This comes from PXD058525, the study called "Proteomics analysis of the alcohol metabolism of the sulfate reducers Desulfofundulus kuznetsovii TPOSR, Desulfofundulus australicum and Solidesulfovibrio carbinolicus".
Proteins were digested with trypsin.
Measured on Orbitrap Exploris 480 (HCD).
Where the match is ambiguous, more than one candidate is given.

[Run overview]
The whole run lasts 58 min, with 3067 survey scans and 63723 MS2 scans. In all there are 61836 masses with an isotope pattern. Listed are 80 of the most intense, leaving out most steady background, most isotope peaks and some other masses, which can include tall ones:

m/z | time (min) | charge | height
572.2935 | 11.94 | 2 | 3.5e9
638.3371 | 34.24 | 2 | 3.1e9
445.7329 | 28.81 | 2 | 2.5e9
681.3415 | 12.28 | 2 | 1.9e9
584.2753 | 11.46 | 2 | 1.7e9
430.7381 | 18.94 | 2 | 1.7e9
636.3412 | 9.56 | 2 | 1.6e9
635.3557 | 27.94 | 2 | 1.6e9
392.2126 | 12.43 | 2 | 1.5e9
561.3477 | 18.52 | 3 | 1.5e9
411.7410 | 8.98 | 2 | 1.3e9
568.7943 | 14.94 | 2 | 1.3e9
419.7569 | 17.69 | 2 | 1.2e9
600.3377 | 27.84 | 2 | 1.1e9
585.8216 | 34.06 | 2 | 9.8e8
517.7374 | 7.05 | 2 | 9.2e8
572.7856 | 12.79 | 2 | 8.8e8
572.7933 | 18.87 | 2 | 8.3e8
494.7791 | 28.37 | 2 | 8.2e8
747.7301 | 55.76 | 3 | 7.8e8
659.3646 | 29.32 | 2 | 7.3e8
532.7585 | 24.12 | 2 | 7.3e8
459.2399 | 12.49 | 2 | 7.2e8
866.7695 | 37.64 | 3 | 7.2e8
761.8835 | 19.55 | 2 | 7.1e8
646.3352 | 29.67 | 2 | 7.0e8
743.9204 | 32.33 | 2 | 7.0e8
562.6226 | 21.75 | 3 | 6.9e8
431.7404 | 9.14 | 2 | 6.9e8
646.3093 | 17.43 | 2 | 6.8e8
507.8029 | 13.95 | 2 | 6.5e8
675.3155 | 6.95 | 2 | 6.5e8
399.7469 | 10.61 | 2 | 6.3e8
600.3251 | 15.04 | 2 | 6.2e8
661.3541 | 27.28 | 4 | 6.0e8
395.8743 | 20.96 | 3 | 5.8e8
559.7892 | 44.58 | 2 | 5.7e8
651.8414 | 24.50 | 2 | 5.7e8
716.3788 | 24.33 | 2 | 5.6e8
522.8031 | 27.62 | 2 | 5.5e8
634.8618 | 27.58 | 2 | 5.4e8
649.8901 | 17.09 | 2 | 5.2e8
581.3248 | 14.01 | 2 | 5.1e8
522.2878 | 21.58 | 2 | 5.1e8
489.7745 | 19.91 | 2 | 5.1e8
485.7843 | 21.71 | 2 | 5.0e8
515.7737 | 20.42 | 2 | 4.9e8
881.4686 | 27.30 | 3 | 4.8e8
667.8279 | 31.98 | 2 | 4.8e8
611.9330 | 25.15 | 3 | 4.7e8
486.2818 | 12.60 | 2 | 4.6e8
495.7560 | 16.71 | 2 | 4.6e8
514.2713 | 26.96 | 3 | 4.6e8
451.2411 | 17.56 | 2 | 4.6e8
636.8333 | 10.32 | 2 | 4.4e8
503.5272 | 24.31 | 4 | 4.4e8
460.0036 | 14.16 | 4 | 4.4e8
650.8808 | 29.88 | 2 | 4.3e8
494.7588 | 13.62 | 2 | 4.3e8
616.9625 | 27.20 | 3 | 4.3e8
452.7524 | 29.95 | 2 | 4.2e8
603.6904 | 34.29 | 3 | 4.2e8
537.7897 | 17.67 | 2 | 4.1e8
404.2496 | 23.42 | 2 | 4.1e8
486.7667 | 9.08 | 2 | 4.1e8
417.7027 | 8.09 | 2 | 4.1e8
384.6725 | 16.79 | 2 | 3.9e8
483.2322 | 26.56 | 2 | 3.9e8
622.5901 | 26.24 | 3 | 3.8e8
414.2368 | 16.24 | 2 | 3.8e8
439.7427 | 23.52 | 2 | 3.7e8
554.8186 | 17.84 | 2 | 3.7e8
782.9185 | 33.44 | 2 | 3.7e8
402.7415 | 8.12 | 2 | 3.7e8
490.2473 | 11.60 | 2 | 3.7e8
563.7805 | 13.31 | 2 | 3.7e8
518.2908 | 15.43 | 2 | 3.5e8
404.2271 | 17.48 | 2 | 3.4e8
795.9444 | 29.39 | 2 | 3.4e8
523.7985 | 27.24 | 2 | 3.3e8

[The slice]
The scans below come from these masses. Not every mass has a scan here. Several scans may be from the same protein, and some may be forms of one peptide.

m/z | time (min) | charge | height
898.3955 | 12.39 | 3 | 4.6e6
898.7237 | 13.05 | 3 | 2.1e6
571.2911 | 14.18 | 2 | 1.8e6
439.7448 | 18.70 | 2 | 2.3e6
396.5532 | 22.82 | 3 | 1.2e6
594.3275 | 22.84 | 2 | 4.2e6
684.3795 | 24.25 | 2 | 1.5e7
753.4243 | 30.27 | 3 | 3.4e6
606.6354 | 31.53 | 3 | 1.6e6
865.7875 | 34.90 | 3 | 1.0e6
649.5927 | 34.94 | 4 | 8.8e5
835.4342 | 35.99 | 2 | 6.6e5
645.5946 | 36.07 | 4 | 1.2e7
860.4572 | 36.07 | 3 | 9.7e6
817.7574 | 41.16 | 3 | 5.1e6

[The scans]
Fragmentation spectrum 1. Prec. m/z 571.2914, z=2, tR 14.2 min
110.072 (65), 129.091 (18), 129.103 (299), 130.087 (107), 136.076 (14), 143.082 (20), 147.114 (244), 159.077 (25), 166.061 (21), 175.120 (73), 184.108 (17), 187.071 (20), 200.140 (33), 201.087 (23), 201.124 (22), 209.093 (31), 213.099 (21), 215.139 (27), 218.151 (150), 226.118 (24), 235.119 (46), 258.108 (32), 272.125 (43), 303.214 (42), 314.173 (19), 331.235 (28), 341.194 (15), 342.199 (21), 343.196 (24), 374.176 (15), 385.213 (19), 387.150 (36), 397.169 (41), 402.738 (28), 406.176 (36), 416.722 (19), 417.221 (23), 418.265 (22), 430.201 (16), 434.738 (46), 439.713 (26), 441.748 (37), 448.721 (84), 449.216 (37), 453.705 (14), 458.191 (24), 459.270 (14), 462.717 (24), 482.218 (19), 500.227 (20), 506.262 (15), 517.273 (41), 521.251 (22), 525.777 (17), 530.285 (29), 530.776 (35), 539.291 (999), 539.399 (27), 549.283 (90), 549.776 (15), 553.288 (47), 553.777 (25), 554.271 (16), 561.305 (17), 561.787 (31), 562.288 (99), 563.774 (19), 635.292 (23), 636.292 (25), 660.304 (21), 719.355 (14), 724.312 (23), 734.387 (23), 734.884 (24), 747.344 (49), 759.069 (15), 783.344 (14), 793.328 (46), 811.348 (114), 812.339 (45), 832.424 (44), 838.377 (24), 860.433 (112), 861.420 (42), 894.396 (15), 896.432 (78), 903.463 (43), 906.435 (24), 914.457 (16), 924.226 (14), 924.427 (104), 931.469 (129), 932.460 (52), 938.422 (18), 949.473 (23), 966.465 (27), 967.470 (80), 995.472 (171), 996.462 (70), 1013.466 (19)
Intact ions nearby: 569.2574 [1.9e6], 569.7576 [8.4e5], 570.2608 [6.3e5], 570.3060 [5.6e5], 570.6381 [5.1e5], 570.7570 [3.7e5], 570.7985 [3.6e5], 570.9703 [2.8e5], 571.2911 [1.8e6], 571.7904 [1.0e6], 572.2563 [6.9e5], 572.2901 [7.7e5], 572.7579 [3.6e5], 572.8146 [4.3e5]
Peak identities: 129.103 is y1-H2O+; 130.087 is y1-NH3+; 147.114 is y1+; 159.077 is b2+; 200.140 is y2-H2O+; 201.124 is y2-NH3+; 218.151 is y2+; 331.235 is y3+; 397.169 is b7-H2O++; 406.176 is b7++; 418.265 is y4+; 430.201 is b4+; 434.738 is y7++; 462.717 is b8++; 539.291 is precursor-CH4SO++; 562.288 is precursor-H2O++; 724.312 is b6+; 747.344 is b7-CH4SO+; 783.344 is a7+; 793.328 is b7-H2O+; 811.348 is b7+; 860.433 is b8-CH4SO+; 896.432 is a8+; 924.427 is b8+; 931.469 is b9-CH4SO+; 966.465 is y8-NH3+; 967.470 is a9+; 995.472 is b9+
Ranked matches:
1. TGDRFM(+15.99)SLAK [0.99]
From: [FeFe] hydrogenase H-cluster radical SAM maturase HydG (C3Y92_05405, A0A4P6HZ97, Solidesulfovibrio carbinolicus)

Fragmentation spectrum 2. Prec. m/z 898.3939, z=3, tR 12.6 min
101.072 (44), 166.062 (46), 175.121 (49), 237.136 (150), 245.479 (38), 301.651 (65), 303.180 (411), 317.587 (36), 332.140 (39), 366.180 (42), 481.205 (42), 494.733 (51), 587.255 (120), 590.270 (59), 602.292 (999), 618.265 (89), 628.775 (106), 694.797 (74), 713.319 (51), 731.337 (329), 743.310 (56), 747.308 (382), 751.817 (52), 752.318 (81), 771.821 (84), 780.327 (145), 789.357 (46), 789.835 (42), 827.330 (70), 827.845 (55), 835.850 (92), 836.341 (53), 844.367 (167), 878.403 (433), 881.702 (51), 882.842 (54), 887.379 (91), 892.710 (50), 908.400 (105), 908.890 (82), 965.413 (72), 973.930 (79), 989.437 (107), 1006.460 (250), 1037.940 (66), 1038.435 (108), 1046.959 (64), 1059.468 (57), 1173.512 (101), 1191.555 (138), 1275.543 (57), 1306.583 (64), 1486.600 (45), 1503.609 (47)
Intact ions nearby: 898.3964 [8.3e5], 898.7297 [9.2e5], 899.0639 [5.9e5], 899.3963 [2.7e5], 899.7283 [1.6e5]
Peak identities: 101.072 is immonium Q; 175.121 is y1+; 237.136 is b2+; 301.651 is y5++; 303.180 is y2+; 366.180 is b3+; 481.205 is b4+; 494.733 is y8-H2O++; 587.255 is b10++; 590.270 is a5+; 602.292 is y5+; 618.265 is b5+; 628.775 is b11-H2O++; 694.797 is b12++; 713.319 is y6-H2O+; 731.337 is y6+; 743.310 is b13-NH3++; 747.308 is b6+; 751.817 is b13++; 752.318 is y13-NH3++; 771.821 is b14-NH3++; 780.327 is b14++; 835.850 is b15-NH3++; 844.367 is b7+; 878.403 is y7+; 892.710 is precursor-NH3+++; 908.400 is b16++; 965.413 is y17-NH3++; 973.930 is y17++; 989.437 is y8-NH3+; 1006.460 is y8+; 1037.940 is b18-NH3++; 1038.435 is b18-NH3++ iso1; 1059.468 is b9+; 1173.512 is b10+; 1191.555 is y10+
Ranked matches:
1. VHEDHEPTNNTNNGQQFEPSDQR [0.99]
From: [FeFe] hydrogenase H-cluster radical SAM maturase HydG (C3Y92_05405, A0A4P6HZ97, Solidesulfovibrio carbinolicus)

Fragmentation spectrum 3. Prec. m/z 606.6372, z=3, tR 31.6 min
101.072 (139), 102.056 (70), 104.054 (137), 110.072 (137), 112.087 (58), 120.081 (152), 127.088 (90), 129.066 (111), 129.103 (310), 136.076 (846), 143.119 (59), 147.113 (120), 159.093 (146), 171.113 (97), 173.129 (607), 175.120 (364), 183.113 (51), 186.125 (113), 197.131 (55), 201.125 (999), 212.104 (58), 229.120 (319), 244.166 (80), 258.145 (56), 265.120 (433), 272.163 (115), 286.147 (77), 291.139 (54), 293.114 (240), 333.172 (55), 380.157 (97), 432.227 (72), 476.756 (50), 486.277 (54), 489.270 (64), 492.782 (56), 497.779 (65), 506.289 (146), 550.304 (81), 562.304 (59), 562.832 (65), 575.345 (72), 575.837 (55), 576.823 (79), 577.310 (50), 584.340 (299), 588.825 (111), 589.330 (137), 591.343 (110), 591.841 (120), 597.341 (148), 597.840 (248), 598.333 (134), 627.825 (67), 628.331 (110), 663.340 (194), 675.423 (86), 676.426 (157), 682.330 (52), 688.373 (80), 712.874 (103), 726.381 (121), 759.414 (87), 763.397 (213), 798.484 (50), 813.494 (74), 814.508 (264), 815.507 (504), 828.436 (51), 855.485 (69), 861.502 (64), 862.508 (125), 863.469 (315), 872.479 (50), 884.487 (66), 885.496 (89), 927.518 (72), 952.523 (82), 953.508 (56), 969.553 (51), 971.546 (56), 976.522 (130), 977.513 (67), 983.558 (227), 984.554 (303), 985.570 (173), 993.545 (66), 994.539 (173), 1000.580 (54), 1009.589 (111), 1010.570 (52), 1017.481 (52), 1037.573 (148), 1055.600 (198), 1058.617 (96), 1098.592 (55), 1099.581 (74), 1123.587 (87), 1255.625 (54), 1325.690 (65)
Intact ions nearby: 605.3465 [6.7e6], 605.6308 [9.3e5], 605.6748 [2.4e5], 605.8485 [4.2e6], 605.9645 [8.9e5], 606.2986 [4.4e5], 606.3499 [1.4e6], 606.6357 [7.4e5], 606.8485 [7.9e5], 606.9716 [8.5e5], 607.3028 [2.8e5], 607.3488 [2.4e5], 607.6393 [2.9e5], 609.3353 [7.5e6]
Peak identities: 102.056 is immonium E; 104.054 is immonium M; 110.072 is immonium H; 120.081 is immonium F; 129.103 is y1-H2O+; 136.076 is immonium Y; 147.113 is y1+; 258.145 is y2-H2O+; 265.120 is a2+; 272.163 is internal TVA; 293.114 is b2+; 432.227 is y7++; 562.304 is y9++; 627.825 is y10++; 663.340 is y11++; 712.874 is y12++; 726.381 is y6+; 763.397 is y13++; 976.522 is y8+; 1123.587 is y9+; 1325.690 is y11+
Ranked matches:
1. YETVAMFLHAEHLEK [0.99]
From: [FeFe] hydrogenase H-cluster radical SAM maturase HydG (C3Y92_05405, A0A4P6HZ97, Solidesulfovibrio carbinolicus)

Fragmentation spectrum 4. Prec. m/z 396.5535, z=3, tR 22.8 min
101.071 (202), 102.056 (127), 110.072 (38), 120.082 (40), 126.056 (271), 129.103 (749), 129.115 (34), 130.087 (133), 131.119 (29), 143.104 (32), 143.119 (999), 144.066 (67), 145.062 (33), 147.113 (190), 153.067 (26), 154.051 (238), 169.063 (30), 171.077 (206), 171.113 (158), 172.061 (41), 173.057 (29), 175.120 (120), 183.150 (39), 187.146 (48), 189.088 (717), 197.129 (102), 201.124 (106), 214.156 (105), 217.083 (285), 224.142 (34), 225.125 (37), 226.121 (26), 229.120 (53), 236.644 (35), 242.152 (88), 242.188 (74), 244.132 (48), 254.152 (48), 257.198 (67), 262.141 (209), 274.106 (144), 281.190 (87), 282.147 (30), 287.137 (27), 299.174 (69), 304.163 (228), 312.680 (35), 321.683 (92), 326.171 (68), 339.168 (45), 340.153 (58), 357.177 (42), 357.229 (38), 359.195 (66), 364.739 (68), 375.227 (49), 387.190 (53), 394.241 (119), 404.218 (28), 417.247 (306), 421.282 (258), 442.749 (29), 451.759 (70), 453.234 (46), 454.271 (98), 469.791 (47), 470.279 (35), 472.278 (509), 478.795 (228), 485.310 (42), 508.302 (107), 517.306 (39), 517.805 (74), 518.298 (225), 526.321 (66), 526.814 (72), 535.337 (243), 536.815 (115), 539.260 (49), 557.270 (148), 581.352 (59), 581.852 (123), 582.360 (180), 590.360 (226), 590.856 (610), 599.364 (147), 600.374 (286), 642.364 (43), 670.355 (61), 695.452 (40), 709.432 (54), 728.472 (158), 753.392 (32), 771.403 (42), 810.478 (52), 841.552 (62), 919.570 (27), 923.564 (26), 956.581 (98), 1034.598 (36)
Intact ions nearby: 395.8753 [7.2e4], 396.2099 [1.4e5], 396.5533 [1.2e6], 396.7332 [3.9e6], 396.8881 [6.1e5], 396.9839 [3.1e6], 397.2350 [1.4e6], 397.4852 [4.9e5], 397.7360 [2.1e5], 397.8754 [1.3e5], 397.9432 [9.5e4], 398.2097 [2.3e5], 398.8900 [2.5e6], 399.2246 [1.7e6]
Peak identities: 102.056 is immonium E; 129.115 is immonium R; 145.062 is a2+; 173.057 is b2+; 175.120 is y1+; 287.137 is y2-NH3+; 304.163 is y2+; 417.247 is y3+; 442.749 is b8++; 451.759 is y7++; 508.302 is y8++; 518.298 is y4+; 536.815 is y9++; 539.260 is b5-H2O+; 557.270 is b5+; 642.364 is a6+; 670.355 is b6+; 753.392 is b7-H2O+; 771.403 is b7+
Ranked matches:
1. DGIRDLTIER [0.90]
From: [FeFe] hydrogenase H-cluster radical SAM maturase HydG (C3Y92_05405, A0A4P6HZ97, Solidesulfovibrio carbinolicus)
Probable co-eluting peptide: SEGLQLDLKKPLDK, charge 4, m/z 396.73; its peaks: 147.113 is y1+; 217.083 is b2+; 262.141 is y2+; 274.106 is b3+; 375.227 is y3+; 387.190 is b4+; 472.278 is y4+; 600.374 is y5+; 728.472 is y6+; 841.552 is y7+; 956.581 is y8+

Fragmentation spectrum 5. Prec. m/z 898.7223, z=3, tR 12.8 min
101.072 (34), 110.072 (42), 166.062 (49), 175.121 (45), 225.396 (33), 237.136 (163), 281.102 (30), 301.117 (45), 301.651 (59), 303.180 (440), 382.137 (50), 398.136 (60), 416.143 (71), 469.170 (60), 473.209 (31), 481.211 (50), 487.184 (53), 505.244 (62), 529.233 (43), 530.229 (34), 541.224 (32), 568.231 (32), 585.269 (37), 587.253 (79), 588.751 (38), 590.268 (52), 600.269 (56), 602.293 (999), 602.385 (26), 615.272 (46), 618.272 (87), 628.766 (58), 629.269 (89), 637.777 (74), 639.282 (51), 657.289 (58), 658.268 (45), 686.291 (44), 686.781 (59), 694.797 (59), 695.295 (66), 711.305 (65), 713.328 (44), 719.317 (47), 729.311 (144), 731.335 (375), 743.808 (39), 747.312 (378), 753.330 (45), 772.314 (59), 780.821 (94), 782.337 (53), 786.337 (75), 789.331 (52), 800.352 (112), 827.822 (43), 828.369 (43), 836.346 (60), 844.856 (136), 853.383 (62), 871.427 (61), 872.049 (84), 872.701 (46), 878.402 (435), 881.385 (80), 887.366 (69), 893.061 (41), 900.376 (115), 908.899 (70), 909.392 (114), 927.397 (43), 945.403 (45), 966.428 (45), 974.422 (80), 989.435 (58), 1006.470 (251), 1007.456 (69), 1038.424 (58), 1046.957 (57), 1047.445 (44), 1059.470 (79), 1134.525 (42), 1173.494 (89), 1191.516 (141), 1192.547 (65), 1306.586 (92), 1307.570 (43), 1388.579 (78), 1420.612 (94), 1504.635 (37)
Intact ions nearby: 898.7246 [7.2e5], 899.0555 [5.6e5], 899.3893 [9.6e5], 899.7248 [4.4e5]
Compared with scan 2, the neutral mass is about 0.99 Da heavier. Shared peaks include that scan's b12++, y1+, y2+, y5+, y5++, y6+, y7+ and y8+. Moved by the same mass, divided by the ion's charge: scan 2's b14++ to 780.821, y17++ to 974.422.
Peak identities: 101.072 is immonium Q; 110.072 is immonium H; 175.121 is y1+; 237.136 is b2+; 301.117 is internal N(+0.98)GQ; 301.651 is y5++; 303.180 is y2+; 382.137 is internal HED; 473.209 is b8++; 481.211 is b4+; 505.244 is y4+; 530.229 is b9++; 585.269 is y5-NH3+; 587.253 is b10++; 590.268 is a5+; 602.293 is y5+; 618.272 is b5+; 628.766 is b11-H2O++; 629.269 is b11-NH3++; 637.777 is b11++; 686.291 is b12-NH3++; 694.797 is b12++; 695.295 is b12++ iso1; 713.328 is y6-H2O+; 719.317 is a6+; 731.335 is y6+; 743.808 is b13-NH3++; 747.312 is b6+; 772.314 is b14-NH3++; 780.821 is b14++; 836.346 is b15-NH3++; 844.856 is b15++; 878.402 is y7+; 900.376 is b16-NH3++; 927.397 is b8-H2O+; 945.403 is b8+; 974.422 is y17++; 989.435 is y8-NH3+; 1006.470 is y8+; 1038.424 is b18-NH3++; 1134.525 is y9+; 1173.494 is b10+; 1306.586 is y11+; 1388.579 is b12+; 1420.612 is y12+; 1504.635 is y13-NH3+
Ranked matches:
1. VHEDHEPTNNTNN(+0.98)GQQFEPSDQR [0.80]
From: [FeFe] hydrogenase H-cluster radical SAM maturase HydG (C3Y92_05405, A0A4P6HZ97, Solidesulfovibrio carbinolicus), if the peptide is right

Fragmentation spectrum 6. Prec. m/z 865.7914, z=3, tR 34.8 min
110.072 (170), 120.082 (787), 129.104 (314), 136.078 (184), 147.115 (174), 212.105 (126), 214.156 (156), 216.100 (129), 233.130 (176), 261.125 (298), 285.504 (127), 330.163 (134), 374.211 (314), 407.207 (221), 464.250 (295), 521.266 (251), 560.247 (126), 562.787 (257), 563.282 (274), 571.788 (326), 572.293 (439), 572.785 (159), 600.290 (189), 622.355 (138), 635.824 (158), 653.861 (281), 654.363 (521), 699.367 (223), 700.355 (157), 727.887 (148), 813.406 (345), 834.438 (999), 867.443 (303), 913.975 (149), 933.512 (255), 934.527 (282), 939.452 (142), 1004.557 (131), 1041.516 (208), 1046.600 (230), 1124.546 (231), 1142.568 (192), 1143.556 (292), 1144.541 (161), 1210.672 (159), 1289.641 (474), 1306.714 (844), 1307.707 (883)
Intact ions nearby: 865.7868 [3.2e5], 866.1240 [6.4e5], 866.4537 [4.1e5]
Peak identities: 120.082 is immonium F; 129.104 is y1-H2O+; 136.078 is immonium Y; 147.115 is y1+; 233.130 is internal PY-CO; 261.125 is internal PY; 374.211 is internal PYL; 407.207 is b8++; 521.266 is b10++; 562.787 is b11-H2O++; 563.282 is b11-NH3++; 571.788 is b11++; 572.293 is b11++ iso1; 600.290 is b6+; 622.355 is y5+; 653.861 is y11++; 699.367 is b7+; 813.406 is b8+; 834.438 is y7+; 933.512 is y8+; 1041.516 is b10+; 1046.600 is y9+; 1124.546 is b11-H2O+; 1142.568 is b11+; 1289.641 is b12+; 1306.714 is y11+; 1307.707 is y11+ iso1
Ranked matches:
1. M(+15.99)RPAGAVNLDTFPYLVPDEAFKK [0.99]
From: [FeFe] hydrogenase H-cluster radical SAM maturase HydG (C3Y92_05405, A0A4P6HZ97, Solidesulfovibrio carbinolicus)

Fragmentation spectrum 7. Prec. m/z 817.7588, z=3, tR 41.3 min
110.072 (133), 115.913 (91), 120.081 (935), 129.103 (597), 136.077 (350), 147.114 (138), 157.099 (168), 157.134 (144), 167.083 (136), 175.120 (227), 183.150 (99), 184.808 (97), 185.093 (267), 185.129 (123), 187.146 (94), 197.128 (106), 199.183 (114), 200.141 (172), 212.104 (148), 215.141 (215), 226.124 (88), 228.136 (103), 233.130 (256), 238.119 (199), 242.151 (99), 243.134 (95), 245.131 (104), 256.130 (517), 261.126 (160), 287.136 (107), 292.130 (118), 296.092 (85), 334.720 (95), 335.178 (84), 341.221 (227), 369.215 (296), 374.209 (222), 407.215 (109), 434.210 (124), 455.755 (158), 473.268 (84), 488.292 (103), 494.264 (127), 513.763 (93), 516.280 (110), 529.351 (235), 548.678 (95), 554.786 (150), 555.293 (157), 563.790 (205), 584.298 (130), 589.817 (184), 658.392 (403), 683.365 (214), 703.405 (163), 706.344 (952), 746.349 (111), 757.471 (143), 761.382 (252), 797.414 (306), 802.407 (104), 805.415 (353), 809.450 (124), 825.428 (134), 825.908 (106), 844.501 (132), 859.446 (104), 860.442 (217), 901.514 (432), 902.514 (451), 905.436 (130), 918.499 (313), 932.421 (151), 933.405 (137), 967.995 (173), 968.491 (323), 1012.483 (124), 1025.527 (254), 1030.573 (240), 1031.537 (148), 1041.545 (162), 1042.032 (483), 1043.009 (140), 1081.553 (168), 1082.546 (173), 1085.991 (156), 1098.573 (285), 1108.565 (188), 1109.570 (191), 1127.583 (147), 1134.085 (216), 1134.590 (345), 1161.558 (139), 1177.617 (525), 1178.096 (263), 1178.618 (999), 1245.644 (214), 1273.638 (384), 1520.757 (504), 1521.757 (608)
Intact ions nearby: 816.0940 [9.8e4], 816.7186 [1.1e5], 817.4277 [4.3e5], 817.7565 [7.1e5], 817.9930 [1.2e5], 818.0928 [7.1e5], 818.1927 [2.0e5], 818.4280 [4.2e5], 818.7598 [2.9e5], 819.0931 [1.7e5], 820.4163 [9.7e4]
Peak identities: 120.081 is immonium F; 129.103 is y1-H2O+; 136.077 is immonium Y; 147.114 is y1+; 228.136 is internal GAV; 374.209 is internal PYL; 455.755 is b9++; 494.264 is y4+; 554.786 is b11-H2O++; 563.790 is b11++; 584.298 is b6+; 589.817 is y10++; 683.365 is b7+; 706.344 is y6+; 797.414 is b8+; 805.415 is y7+; 918.499 is y8+; 1025.527 is b10+; 1081.553 is y9+; 1108.565 is b11-H2O+; 1109.570 is b11-H2O+ iso1; 1178.618 is y10+; 1245.644 is a12+; 1273.638 is b12+
Ranked matches:
1. MRPAGAVNLDTFPYLVPDEAFK [0.99]
From: [FeFe] hydrogenase H-cluster radical SAM maturase HydG (C3Y92_05405, A0A4P6HZ97, Solidesulfovibrio carbinolicus)

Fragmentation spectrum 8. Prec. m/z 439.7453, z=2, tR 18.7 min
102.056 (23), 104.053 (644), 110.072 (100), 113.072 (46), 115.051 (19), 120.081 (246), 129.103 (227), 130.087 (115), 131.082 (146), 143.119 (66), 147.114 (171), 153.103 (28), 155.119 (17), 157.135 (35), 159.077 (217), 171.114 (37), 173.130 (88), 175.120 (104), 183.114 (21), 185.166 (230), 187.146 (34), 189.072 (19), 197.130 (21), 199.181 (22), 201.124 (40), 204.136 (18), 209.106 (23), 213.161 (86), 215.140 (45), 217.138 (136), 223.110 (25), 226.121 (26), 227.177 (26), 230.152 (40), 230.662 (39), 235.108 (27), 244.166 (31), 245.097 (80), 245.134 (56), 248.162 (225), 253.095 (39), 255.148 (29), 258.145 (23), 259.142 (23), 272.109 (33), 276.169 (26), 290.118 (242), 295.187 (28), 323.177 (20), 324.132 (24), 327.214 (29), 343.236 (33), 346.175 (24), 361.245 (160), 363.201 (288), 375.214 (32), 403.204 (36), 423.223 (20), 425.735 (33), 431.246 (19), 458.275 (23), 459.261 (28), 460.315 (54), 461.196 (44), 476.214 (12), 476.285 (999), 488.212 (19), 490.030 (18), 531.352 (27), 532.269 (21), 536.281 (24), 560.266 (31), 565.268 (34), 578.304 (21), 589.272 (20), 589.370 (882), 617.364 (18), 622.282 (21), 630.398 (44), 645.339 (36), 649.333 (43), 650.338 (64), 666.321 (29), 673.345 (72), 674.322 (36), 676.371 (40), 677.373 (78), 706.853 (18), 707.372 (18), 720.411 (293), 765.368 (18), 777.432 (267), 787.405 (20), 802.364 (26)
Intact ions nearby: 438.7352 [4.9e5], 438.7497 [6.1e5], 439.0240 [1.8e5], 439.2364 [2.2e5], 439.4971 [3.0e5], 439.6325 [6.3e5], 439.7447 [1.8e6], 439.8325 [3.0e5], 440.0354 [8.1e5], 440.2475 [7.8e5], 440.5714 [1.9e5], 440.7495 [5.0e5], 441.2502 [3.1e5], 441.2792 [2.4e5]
Peak identities: 104.053 is immonium M; 131.082 is a2+; 159.077 is b2+; 173.130 is internal LS-CO; 175.120 is y1+; 183.114 is internal LS-H2O; 189.072 is internal GM; 199.181 is internal IL-CO; 201.124 is internal LS; 217.138 is internal MI-CO; 227.177 is internal IL; 245.134 is internal MI; 259.142 is y2-NH3+; 272.109 is b3-H2O+; 276.169 is y2+; 290.118 is b3+; 295.187 is y5++; 346.175 is y3-NH3+; 363.201 is y3+; 403.204 is b4+; 458.275 is y4-H2O+; 459.261 is y4-NH3+; 476.285 is y4+; 589.370 is y5+; 720.411 is y6+; 777.432 is y7+
Ranked matches:
1. TGMILSTR [0.99]
From: [FeFe] hydrogenase H-cluster radical SAM maturase HydG (C3Y92_05405, A0A4P6HZ97, Solidesulfovibrio carbinolicus)

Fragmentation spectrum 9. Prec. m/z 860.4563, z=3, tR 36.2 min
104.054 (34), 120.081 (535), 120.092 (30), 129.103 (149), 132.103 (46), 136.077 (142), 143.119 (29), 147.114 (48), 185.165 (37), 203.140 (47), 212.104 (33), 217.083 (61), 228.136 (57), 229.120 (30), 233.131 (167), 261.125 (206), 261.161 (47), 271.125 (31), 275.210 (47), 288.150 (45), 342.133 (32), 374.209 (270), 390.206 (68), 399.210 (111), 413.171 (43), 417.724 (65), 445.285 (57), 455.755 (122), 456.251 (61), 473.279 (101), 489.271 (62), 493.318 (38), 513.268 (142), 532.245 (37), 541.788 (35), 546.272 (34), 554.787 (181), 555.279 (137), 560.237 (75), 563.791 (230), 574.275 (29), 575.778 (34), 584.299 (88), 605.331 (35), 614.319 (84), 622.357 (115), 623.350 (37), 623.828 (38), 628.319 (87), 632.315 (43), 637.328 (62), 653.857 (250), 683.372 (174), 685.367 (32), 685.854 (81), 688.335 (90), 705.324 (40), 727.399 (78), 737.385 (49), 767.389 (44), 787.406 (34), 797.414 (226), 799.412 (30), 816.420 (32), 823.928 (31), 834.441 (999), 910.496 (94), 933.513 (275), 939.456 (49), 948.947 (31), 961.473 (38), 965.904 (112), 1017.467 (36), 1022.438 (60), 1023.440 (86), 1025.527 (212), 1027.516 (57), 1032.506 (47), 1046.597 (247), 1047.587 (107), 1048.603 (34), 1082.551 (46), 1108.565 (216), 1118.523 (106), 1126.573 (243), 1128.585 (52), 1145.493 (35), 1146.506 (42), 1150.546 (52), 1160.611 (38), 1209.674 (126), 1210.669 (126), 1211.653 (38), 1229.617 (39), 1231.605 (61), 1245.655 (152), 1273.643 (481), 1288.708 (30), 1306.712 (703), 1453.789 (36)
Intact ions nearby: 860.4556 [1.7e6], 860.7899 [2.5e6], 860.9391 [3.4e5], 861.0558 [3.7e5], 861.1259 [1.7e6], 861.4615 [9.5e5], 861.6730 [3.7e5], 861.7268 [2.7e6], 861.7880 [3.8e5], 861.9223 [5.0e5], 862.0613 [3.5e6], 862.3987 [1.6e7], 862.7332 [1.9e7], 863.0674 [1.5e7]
Against scan 6, this peptide measures about 16.01 Da lighter. The peaks in common include scan 6's y1+, y5+, y7+, y8+, y9+, y11+ and y11++. Shifted by that mass, divided by the ion's charge: that scan's b6+ to 584.299, b7+ to 683.372, b8+ to 797.414, b8++ to 399.210, b10+ to 1025.527.
Peak identities: 104.054 is immonium M; 120.081 is immonium F; 129.103 is y1-H2O+; 136.077 is immonium Y; 147.114 is y1+; 217.083 is internal DT; 228.136 is internal NL; 229.120 is internal LD; 233.131 is internal PY-CO; 261.125 is internal PY; 271.125 is b2-NH3+; 275.210 is y2+; 288.150 is b2+; 342.133 is internal PDE; 374.209 is internal PYL; 390.206 is b8-H2O++; 399.210 is b8++; 413.171 is internal PDEA; 417.724 is y7++; 455.755 is b9++; 473.279 is internal PYLV; 493.318 is y4+; 513.268 is b5+; 554.787 is b11-H2O++; 555.279 is b11-NH3++; 560.237 is internal PDEAF; 563.791 is b11++; 584.299 is b6+; 605.331 is y10++; 622.357 is y5+; 628.319 is b12-H2O++; 637.328 is b12++; 653.857 is y11++; 683.372 is b7+; 685.854 is b13++; 688.335 is internal PDEAFK; 727.399 is y12++; 737.385 is y6+; 767.389 is b14++; 797.414 is b8+; 816.420 is y7-H2O+; 823.928 is b15++; 834.441 is y7+; 910.496 is b9+; 933.513 is y8+; 1025.527 is b10+; 1046.597 is y9+; 1108.565 is b11-H2O+; 1126.573 is b11+; 1209.674 is y10+; 1210.669 is y10+ iso1; 1245.655 is a12+; 1273.643 is b12+; 1288.708 is y11-H2O+; 1306.712 is y11+; 1453.789 is y12+
Ranked matches:
1. MRPAGAVNLDTFPYLVPDEAFKK [0.99]
From: [FeFe] hydrogenase H-cluster radical SAM maturase HydG (C3Y92_05405, A0A4P6HZ97, Solidesulfovibrio carbinolicus)

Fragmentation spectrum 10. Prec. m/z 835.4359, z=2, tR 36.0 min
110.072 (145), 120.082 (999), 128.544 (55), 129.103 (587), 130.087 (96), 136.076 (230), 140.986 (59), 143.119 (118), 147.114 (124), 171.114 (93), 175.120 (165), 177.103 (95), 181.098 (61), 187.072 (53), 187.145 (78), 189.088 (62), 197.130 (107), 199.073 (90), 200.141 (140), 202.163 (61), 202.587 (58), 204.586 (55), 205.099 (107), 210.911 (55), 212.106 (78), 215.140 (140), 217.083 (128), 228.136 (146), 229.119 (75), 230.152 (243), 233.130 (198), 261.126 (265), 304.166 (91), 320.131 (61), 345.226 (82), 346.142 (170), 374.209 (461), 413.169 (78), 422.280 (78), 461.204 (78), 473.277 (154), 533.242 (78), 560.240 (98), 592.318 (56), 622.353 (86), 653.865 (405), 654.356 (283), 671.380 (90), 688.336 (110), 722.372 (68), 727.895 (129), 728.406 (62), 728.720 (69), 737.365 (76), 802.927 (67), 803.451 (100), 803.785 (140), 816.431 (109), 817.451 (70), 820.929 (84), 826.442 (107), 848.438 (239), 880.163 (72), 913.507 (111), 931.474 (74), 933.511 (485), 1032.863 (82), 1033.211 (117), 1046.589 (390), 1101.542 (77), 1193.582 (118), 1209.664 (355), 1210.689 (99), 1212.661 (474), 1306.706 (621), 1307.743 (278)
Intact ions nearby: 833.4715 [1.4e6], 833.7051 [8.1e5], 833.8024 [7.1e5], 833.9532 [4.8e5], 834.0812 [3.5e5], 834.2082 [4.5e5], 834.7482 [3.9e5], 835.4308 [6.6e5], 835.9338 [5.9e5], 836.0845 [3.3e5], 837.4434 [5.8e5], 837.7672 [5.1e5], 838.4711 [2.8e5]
Compared with scan 9, this peptide measures about 909.49 Da lighter. Shared peaks include scan 9's y1+, y5+, y8+, y9+, y10+, y11+ and y11++. Shifted by that mass: that scan's b11+ to 217.083 (b2+ here).
Peak identities: 120.082 is immonium F; 129.103 is y1-H2O+; 130.087 is y1-NH3+; 136.076 is immonium Y; 147.114 is y1+; 189.088 is a2+; 199.073 is b2-H2O+; 217.083 is b2+; 346.142 is b3-H2O+; 374.209 is internal PYL; 413.169 is internal PDEA; 422.280 is y3+; 461.204 is b4+; 473.277 is internal PYLV; 560.240 is internal PDEAF; 622.353 is y5+; 653.865 is y11++; 688.336 is internal PDEAFK; 737.365 is b6+; 816.431 is y7-H2O+; 826.442 is precursor-H2O++; 933.511 is y8+; 1046.589 is y9+; 1209.664 is y10+; 1306.706 is y11+
Ranked matches:
1. DTFPYLVPDEAFKK [0.99]
From: [FeFe] hydrogenase H-cluster radical SAM maturase HydG (C3Y92_05405, A0A4P6HZ97, Solidesulfovibrio carbinolicus)

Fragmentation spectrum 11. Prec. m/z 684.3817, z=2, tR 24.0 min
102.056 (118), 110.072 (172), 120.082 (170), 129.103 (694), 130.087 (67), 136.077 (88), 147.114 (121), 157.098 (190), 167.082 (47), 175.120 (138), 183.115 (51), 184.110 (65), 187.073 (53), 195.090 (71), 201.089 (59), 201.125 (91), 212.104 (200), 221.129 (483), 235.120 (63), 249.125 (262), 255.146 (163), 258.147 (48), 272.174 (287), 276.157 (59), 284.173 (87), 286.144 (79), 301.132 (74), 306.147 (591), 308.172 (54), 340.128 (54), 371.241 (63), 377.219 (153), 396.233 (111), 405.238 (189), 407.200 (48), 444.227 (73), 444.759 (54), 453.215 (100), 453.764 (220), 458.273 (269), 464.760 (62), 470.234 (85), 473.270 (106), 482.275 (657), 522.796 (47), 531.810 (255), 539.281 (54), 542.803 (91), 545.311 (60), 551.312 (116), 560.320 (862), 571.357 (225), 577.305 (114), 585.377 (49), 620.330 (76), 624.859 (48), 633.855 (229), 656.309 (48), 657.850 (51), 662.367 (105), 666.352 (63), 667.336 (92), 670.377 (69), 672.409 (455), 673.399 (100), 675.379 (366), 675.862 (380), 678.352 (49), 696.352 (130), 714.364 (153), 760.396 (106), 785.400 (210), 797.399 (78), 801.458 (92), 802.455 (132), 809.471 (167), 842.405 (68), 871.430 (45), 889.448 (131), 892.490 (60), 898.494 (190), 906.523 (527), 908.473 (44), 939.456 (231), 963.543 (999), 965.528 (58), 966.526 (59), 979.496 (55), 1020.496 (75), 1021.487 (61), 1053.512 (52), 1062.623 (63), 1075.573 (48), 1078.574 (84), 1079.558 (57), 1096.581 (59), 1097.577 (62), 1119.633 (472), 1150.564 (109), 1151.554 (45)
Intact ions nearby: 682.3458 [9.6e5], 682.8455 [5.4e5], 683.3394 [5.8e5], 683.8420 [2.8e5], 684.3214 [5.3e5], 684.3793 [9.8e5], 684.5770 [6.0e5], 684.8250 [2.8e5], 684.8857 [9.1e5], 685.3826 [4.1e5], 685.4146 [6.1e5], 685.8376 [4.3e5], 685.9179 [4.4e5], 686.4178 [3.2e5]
Peak identities: 110.072 is immonium H; 120.082 is immonium F; 129.103 is internal GV-CO; 157.098 is internal GV; 175.120 is y1+; 183.115 is internal IS-H2O; 201.125 is internal IS; 221.129 is a2+; 235.120 is internal PH; 249.125 is b2+; 255.146 is y2-NH3+; 272.174 is y2+; 306.147 is b3+; 371.241 is y3+; 396.233 is y7-H2O++; 405.238 is y7++; 444.227 is b5-H2O+; 444.759 is y8-H2O++; 453.764 is y8++; 458.273 is y4+; 473.270 is y9-H2O++; 482.275 is y9++; 531.810 is y10++; 551.312 is y11-H2O++; 560.320 is y11++; 571.357 is y5+; 633.855 is y12++; 672.409 is y6+; 675.379 is precursor-H2O++; 675.862 is precursor-NH3++; 696.352 is b7+; 797.399 is b8+; 809.471 is y7+; 906.523 is y8+; 963.543 is y9+; 979.496 is b10-H2O+; 1078.574 is b11-H2O+; 1096.581 is b11+; 1097.577 is b11+ iso1; 1119.633 is y11+
Ranked matches:
1. TFGVGPHTISVPR [0.99]
From: [FeFe] hydrogenase H-cluster radical SAM maturase HydG (C3Y92_05405, A0A4P6HZ97, Solidesulfovibrio carbinolicus)

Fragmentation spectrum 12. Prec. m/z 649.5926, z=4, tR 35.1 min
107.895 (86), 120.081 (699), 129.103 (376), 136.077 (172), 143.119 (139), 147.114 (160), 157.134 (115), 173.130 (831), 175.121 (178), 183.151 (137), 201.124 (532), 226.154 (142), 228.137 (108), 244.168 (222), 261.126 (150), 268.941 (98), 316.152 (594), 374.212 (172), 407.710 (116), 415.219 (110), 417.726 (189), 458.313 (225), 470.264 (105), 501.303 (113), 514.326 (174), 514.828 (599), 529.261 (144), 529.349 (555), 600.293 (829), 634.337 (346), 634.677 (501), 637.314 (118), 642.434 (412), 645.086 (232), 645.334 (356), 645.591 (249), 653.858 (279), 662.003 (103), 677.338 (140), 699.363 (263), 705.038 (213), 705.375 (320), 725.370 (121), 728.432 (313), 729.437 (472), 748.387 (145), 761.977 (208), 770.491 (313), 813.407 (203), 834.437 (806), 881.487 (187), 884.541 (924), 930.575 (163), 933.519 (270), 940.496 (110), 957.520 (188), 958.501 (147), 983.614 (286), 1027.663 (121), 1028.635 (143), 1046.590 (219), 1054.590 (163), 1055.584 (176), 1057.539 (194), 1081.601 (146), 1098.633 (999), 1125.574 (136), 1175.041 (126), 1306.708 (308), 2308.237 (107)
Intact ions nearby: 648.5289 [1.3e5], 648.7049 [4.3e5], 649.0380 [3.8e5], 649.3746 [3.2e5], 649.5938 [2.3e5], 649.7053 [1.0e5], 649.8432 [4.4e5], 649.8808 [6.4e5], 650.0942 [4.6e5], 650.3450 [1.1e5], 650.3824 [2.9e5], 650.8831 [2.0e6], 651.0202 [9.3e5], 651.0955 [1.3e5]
Same neutral mass as scan 6, in a different charge state and at about the same time. The peaks in common include that scan's b6+, b7+, b8+, y1+, y7+, y9+, y11+ and y11++.
Peak identities: 120.081 is immonium F; 129.103 is y1-H2O+; 136.077 is immonium Y; 147.114 is y1+; 228.137 is internal GAV; 374.212 is internal PYL; 417.726 is y7++; 529.261 is b5+; 600.293 is b6+; 645.086 is precursor-H2O++++; 645.334 is precursor-NH3++++; 645.591 is precursor-NH3++++ iso1; 653.858 is y11++; 699.363 is b7+; 813.407 is b8+; 834.437 is y7+; 1046.590 is y9+; 1306.708 is y11+
Ranked matches:
1. M(+15.99)RPAGAVNLDTFPYLVPDEAFKK [0.90]
From: [FeFe] hydrogenase H-cluster radical SAM maturase HydG (C3Y92_05405, A0A4P6HZ97, Solidesulfovibrio carbinolicus)
Probable co-eluting peptide: TVDVNQIAALVR, charge 2, m/z 649.88; its peaks: 175.121 is y1+; 201.124 is b2+; 316.152 is b3+; 415.219 is b4+; 458.313 is y4+; 529.349 is y5+; 642.434 is y6+; 770.491 is y7+; 1098.633 is y10+

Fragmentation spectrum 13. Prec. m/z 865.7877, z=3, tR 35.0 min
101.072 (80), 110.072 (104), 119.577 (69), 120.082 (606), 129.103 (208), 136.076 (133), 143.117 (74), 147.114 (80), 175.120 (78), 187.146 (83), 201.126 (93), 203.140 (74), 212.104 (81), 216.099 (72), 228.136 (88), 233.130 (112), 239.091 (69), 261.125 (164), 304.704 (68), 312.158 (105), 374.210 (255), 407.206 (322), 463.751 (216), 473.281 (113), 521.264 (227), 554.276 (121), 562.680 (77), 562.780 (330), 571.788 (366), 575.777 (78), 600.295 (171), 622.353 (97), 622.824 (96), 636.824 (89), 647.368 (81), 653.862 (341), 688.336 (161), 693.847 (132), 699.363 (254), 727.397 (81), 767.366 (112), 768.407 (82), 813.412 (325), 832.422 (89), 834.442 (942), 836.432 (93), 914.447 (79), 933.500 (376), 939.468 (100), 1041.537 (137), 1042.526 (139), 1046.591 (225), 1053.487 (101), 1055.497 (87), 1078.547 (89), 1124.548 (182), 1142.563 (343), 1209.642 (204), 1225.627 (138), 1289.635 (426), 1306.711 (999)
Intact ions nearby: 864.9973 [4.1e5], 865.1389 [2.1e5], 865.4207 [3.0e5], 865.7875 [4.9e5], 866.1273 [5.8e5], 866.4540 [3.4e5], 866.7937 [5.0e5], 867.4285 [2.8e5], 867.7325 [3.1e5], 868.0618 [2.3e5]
The same neutral mass as scan 12, in a different charge state and at about the same time. Recurring here: that scan's b6+, b7+, b8+, y1+, y7+, y9+, y11+ and y11++.
Peak identities: 120.082 is immonium F; 129.103 is y1-H2O+; 136.076 is immonium Y; 147.114 is y1+; 228.136 is internal NL; 233.130 is internal PY-CO; 261.125 is internal PY; 312.158 is internal VPD; 374.210 is internal PYL; 407.206 is b8++; 463.751 is b9++; 473.281 is internal PYLV; 521.264 is b10++; 562.780 is b11-H2O++; 571.788 is b11++; 600.295 is b6+; 622.353 is y5+; 653.862 is y11++; 688.336 is internal PDEAFK; 693.847 is b13++; 699.363 is b7+; 727.397 is y12++; 813.412 is b8+; 834.442 is y7+; 933.500 is y8+; 1046.591 is y9+; 1078.547 is b20-H2O++; 1124.548 is b11-H2O+; 1142.563 is b11+; 1209.642 is y10+; 1289.635 is b12+; 1306.711 is y11+
Ranked matches:
1. M(+15.99)RPAGAVNLDTFPYLVPDEAFKK [0.99]
From: [FeFe] hydrogenase H-cluster radical SAM maturase HydG (C3Y92_05405, A0A4P6HZ97, Solidesulfovibrio carbinolicus)

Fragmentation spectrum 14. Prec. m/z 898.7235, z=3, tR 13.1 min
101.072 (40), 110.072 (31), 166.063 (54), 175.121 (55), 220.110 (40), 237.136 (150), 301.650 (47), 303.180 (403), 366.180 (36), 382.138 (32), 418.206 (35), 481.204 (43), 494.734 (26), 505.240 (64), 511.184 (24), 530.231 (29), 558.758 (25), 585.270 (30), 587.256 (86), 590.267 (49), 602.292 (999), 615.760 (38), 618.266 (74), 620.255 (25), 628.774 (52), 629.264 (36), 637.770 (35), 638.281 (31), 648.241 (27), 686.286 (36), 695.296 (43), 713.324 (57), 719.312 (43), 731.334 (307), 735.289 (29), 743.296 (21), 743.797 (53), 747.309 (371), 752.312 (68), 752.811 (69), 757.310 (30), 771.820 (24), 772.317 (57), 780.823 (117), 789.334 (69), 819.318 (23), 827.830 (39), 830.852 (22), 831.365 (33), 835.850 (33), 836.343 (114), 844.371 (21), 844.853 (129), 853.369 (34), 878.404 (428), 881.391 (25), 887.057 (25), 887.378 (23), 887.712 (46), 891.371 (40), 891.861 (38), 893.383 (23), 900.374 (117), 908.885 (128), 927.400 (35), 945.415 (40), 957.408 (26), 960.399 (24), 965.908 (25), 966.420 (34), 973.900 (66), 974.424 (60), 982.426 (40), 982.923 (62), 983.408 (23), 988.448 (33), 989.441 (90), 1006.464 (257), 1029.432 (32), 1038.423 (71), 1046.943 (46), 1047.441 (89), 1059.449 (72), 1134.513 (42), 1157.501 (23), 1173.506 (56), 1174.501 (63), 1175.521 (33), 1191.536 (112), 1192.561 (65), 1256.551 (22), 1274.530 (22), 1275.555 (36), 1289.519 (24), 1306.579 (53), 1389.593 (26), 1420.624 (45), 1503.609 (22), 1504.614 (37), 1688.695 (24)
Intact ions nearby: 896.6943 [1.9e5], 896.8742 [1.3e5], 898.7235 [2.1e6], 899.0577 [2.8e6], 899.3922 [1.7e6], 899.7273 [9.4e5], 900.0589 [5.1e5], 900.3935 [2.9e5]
Against scan 2, the neutral mass is about 0.99 Da heavier. Shared peaks include scan 2's y1+, y2+, y5+, y5++, y6+, y7+, y8+ and y10+. Moved by the same mass, divided by the ion's charge: that scan's b13++ to 752.312, b14++ to 780.823, b16++ to 908.885, y17++ to 974.424.
Peak identities: 101.072 is immonium Q; 110.072 is immonium H; 175.121 is y1+; 237.136 is b2+; 301.650 is y5++; 303.180 is y2+; 366.180 is b3+; 382.138 is internal HED; 418.206 is y3+; 481.204 is b4+; 494.734 is y8-H2O++; 505.240 is y4+; 511.184 is internal EDHE; 530.231 is b9++; 558.758 is y9-H2O++; 585.270 is y5-NH3+; 587.256 is b10++; 590.267 is a5+; 602.292 is y5+; 618.266 is b5+; 628.774 is b11-H2O++; 629.264 is b11-NH3++; 637.770 is b11++; 686.286 is b12-NH3++; 713.324 is y6-H2O+; 719.312 is a6+; 731.334 is y6+; 743.296 is b13-H2O++; 743.797 is b13-NH3++; 747.309 is b6+; 752.312 is b13++; 752.811 is y13-NH3++; 771.820 is b14-H2O++; 772.317 is b14-NH3++; 780.823 is b14++; 835.850 is b15-H2O++; 836.343 is b15-NH3++; 844.371 is b7+; 844.853 is b15++; 878.404 is y7+; 900.374 is b16-NH3++; 908.885 is b16++; 927.400 is b8-H2O+; 945.415 is b8+; 965.908 is y17-NH3++; 973.900 is b17-NH3++; 974.424 is y17++; 982.426 is b17++; 982.923 is b17++ iso1; 988.448 is y8-H2O+; 989.441 is y8-NH3+; 1006.464 is y8+; 1038.423 is b18-NH3++; 1046.943 is b18++; 1047.441 is b18++ iso1; 1059.449 is b9+; 1134.513 is y9+; 1173.506 is b10+; 1174.501 is y10-NH3+; 1191.536 is y10+; 1256.551 is b11-H2O+; 1274.530 is b11+; 1289.519 is y11-NH3+; 1306.579 is y11+; 1420.624 is y12+; 1503.609 is b13+; 1504.614 is y13-NH3+; 1688.695 is b15+
Ranked matches:
1. VHEDHEPTNNTNN(+0.98)GQQFEPSDQR [0.85]
2. VHEDHEPTNNTN(+0.98)NGQQFEPSDQR [0.15]
From: [FeFe] hydrogenase H-cluster radical SAM maturase HydG (C3Y92_05405, A0A4P6HZ97, Solidesulfovibrio carbinolicus)

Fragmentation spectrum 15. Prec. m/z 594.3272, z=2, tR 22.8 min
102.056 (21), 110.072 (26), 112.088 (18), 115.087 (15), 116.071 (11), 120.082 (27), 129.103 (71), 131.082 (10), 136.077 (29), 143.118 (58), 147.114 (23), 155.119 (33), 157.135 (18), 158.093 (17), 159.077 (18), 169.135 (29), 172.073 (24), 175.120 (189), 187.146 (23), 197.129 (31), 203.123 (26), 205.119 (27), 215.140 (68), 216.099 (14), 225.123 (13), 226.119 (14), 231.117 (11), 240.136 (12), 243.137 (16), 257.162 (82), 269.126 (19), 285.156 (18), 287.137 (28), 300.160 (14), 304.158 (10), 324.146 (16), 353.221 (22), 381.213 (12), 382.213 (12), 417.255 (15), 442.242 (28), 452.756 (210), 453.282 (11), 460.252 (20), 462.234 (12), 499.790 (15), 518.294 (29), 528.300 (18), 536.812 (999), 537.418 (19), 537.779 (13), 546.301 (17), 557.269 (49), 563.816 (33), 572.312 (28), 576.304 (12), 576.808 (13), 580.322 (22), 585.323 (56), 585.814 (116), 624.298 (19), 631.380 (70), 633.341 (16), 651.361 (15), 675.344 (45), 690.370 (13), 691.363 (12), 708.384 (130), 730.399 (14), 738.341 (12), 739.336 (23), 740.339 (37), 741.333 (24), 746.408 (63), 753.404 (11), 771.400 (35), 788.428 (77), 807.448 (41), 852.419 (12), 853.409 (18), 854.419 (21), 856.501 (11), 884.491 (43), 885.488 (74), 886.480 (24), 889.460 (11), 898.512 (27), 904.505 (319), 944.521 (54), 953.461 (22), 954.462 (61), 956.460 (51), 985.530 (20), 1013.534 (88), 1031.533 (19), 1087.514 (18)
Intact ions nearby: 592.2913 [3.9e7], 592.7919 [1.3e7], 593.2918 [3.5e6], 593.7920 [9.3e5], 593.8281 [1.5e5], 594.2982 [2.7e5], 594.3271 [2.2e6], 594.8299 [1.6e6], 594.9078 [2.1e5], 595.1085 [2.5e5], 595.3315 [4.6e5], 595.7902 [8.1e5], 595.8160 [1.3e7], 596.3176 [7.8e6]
Same neutral mass as scan 4, at another charge and at about the same time. Recurring here: scan 4's b5+, b7+, y1+, y2+, y4+ and y9++.
Peak identities: 102.056 is immonium E; 112.088 is immonium R-NH3; 158.093 is y1-NH3+; 175.120 is y1+; 187.146 is internal LT-CO; 197.129 is internal LT-H2O; 215.140 is internal LT; 225.123 is internal IE-H2O; 243.137 is internal IE; 287.137 is y2-NH3+; 304.158 is y2+; 442.242 is b4+; 499.790 is y8-NH3++; 518.294 is y4+; 528.300 is y9-NH3++; 536.812 is y9++; 557.269 is b5+; 585.323 is precursor-H2O++; 585.814 is precursor-NH3++; 631.380 is y5+; 746.408 is y6+; 771.400 is b7+; 884.491 is b8+; 885.488 is y7-NH3+; 985.530 is a9+; 1013.534 is b9+
Ranked matches:
1. DGIRDLTIER [0.99]
From: [FeFe] hydrogenase H-cluster radical SAM maturase HydG (C3Y92_05405, A0A4P6HZ97, Solidesulfovibrio carbinolicus)

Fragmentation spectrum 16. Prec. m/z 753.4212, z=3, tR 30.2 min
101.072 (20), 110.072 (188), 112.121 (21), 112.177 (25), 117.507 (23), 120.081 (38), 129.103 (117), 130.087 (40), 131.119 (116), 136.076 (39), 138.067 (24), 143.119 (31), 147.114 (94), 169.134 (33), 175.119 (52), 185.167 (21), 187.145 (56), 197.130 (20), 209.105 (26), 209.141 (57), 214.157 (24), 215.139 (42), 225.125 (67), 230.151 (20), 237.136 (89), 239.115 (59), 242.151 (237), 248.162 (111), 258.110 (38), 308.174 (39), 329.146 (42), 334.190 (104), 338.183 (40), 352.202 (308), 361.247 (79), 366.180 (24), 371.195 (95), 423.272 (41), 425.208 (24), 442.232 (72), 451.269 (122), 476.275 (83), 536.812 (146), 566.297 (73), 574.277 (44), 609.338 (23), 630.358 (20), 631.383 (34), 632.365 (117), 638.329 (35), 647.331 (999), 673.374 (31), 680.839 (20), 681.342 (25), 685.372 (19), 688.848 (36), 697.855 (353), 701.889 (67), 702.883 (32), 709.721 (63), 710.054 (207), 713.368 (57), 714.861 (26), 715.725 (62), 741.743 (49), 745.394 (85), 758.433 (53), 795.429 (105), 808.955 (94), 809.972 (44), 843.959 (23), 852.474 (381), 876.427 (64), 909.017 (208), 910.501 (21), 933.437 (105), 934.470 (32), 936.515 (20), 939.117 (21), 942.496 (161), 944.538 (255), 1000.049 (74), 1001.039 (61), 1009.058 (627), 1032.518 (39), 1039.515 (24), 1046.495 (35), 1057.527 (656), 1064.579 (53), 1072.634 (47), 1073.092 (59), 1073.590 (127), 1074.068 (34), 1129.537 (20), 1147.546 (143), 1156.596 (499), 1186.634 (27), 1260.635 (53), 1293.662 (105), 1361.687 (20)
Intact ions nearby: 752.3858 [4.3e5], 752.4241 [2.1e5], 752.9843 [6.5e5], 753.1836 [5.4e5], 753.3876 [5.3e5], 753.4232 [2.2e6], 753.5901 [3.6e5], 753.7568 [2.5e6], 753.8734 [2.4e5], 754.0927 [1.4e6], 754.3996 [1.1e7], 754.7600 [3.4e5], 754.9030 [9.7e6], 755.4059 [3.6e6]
Relative to scan 15, this peptide measures about 1070.60 Da heavier. The peaks in common include scan 15's y1+, y5+ and y9++.
Peak identities: 101.072 is immonium Q; 175.119 is y1+; 214.157 is a2+; 225.125 is b2-NH3+; 242.151 is b2+; 329.146 is internal QEA; 371.195 is b3+; 425.208 is b4-NH3+; 442.232 is b4+; 536.812 is y9++; 631.383 is y5+; 701.889 is y12++; 715.725 is y19+++; 758.433 is y13++; 808.955 is y14++; 843.959 is y15-NH3++; 852.474 is y15++; 909.017 is y16++; 944.538 is y17++; 1000.049 is y18-H2O++; 1009.058 is y18++; 1064.579 is y19-NH3++; 1073.092 is y19++; 1073.590 is y19++ iso1; 1186.634 is b11+
Ranked matches:
1. IQEALSTISKDGIRDLTIER [0.99]
From: [FeFe] hydrogenase H-cluster radical SAM maturase HydG (C3Y92_05405, A0A4P6HZ97, Solidesulfovibrio carbinolicus)
Probable co-eluting peptide: ITHVDFYGVDLTK, charge 2, m/z 754.40; its peaks: 147.114 is y1+; 215.139 is b2+; 248.162 is y2+; 352.202 is b3+; 361.247 is y3+; 451.269 is b4+; 476.275 is y4+; 566.297 is b5+; 632.365 is y6+; 713.368 is b6+; 795.429 is y7+; 876.427 is b7+; 942.496 is y8+; 1032.518 is b9+; 1057.527 is y9+; 1147.546 is b10+; 1156.596 is y10+; 1260.635 is b11+; 1293.662 is y11+; 1361.687 is b12+

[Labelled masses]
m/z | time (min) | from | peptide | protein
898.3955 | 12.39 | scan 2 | VHEDHEPTNNTNNGQQFEPSDQR | [FeFe] hydrogenase H-cluster radical SAM maturase HydG (A0A4P6HZ97)
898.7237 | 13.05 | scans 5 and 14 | VHEDHEPTNNTNN(+0.98)GQQFEPSDQR (site uncertain) | [FeFe] hydrogenase H-cluster radical SAM maturase HydG (A0A4P6HZ97)
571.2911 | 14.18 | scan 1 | TGDRFM(+15.99)SLAK | [FeFe] hydrogenase H-cluster radical SAM maturase HydG (A0A4P6HZ97)
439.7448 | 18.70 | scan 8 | TGMILSTR | [FeFe] hydrogenase H-cluster radical SAM maturase HydG (A0A4P6HZ97)
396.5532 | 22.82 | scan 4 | DGIRDLTIER | [FeFe] hydrogenase H-cluster radical SAM maturase HydG (A0A4P6HZ97)
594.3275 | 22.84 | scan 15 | DGIRDLTIER | [FeFe] hydrogenase H-cluster radical SAM maturase HydG (A0A4P6HZ97)
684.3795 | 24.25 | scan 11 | TFGVGPHTISVPR | [FeFe] hydrogenase H-cluster radical SAM maturase HydG (A0A4P6HZ97)
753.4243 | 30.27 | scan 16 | IQEALSTISKDGIRDLTIER | [FeFe] hydrogenase H-cluster radical SAM maturase HydG (A0A4P6HZ97)
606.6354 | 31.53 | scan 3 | YETVAMFLHAEHLEK | [FeFe] hydrogenase H-cluster radical SAM maturase HydG (A0A4P6HZ97)
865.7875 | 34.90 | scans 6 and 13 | M(+15.99)RPAGAVNLDTFPYLVPDEAFKK | [FeFe] hydrogenase H-cluster radical SAM maturase HydG (A0A4P6HZ97)
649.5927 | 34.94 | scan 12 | M(+15.99)RPAGAVNLDTFPYLVPDEAFKK | [FeFe] hydrogenase H-cluster radical SAM maturase HydG (A0A4P6HZ97)
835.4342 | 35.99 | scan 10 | DTFPYLVPDEAFKK | [FeFe] hydrogenase H-cluster radical SAM maturase HydG (A0A4P6HZ97)
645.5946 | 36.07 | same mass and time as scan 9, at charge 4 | MRPAGAVNLDTFPYLVPDEAFKK | [FeFe] hydrogenase H-cluster radical SAM maturase HydG (A0A4P6HZ97)
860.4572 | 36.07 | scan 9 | MRPAGAVNLDTFPYLVPDEAFKK | [FeFe] hydrogenase H-cluster radical SAM maturase HydG (A0A4P6HZ97)
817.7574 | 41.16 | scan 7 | MRPAGAVNLDTFPYLVPDEAFK | [FeFe] hydrogenase H-cluster radical SAM maturase HydG (A0A4P6HZ97)

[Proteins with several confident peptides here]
- Scans 1, 2, 3, 4, 6, 7, 8, 9, 10, 11, 12, 13, 14, 15 and 16: 10 peptides of [FeFe] hydrogenase H-cluster radical SAM maturase HydG (C3Y92_05405, A0A4P6HZ97, Solidesulfovibrio carbinolicus). These scans cover residues 251-301, 313-320, 351-373, 401-410 and 446-465 of its 478 residues. Scan 5 may belong here too.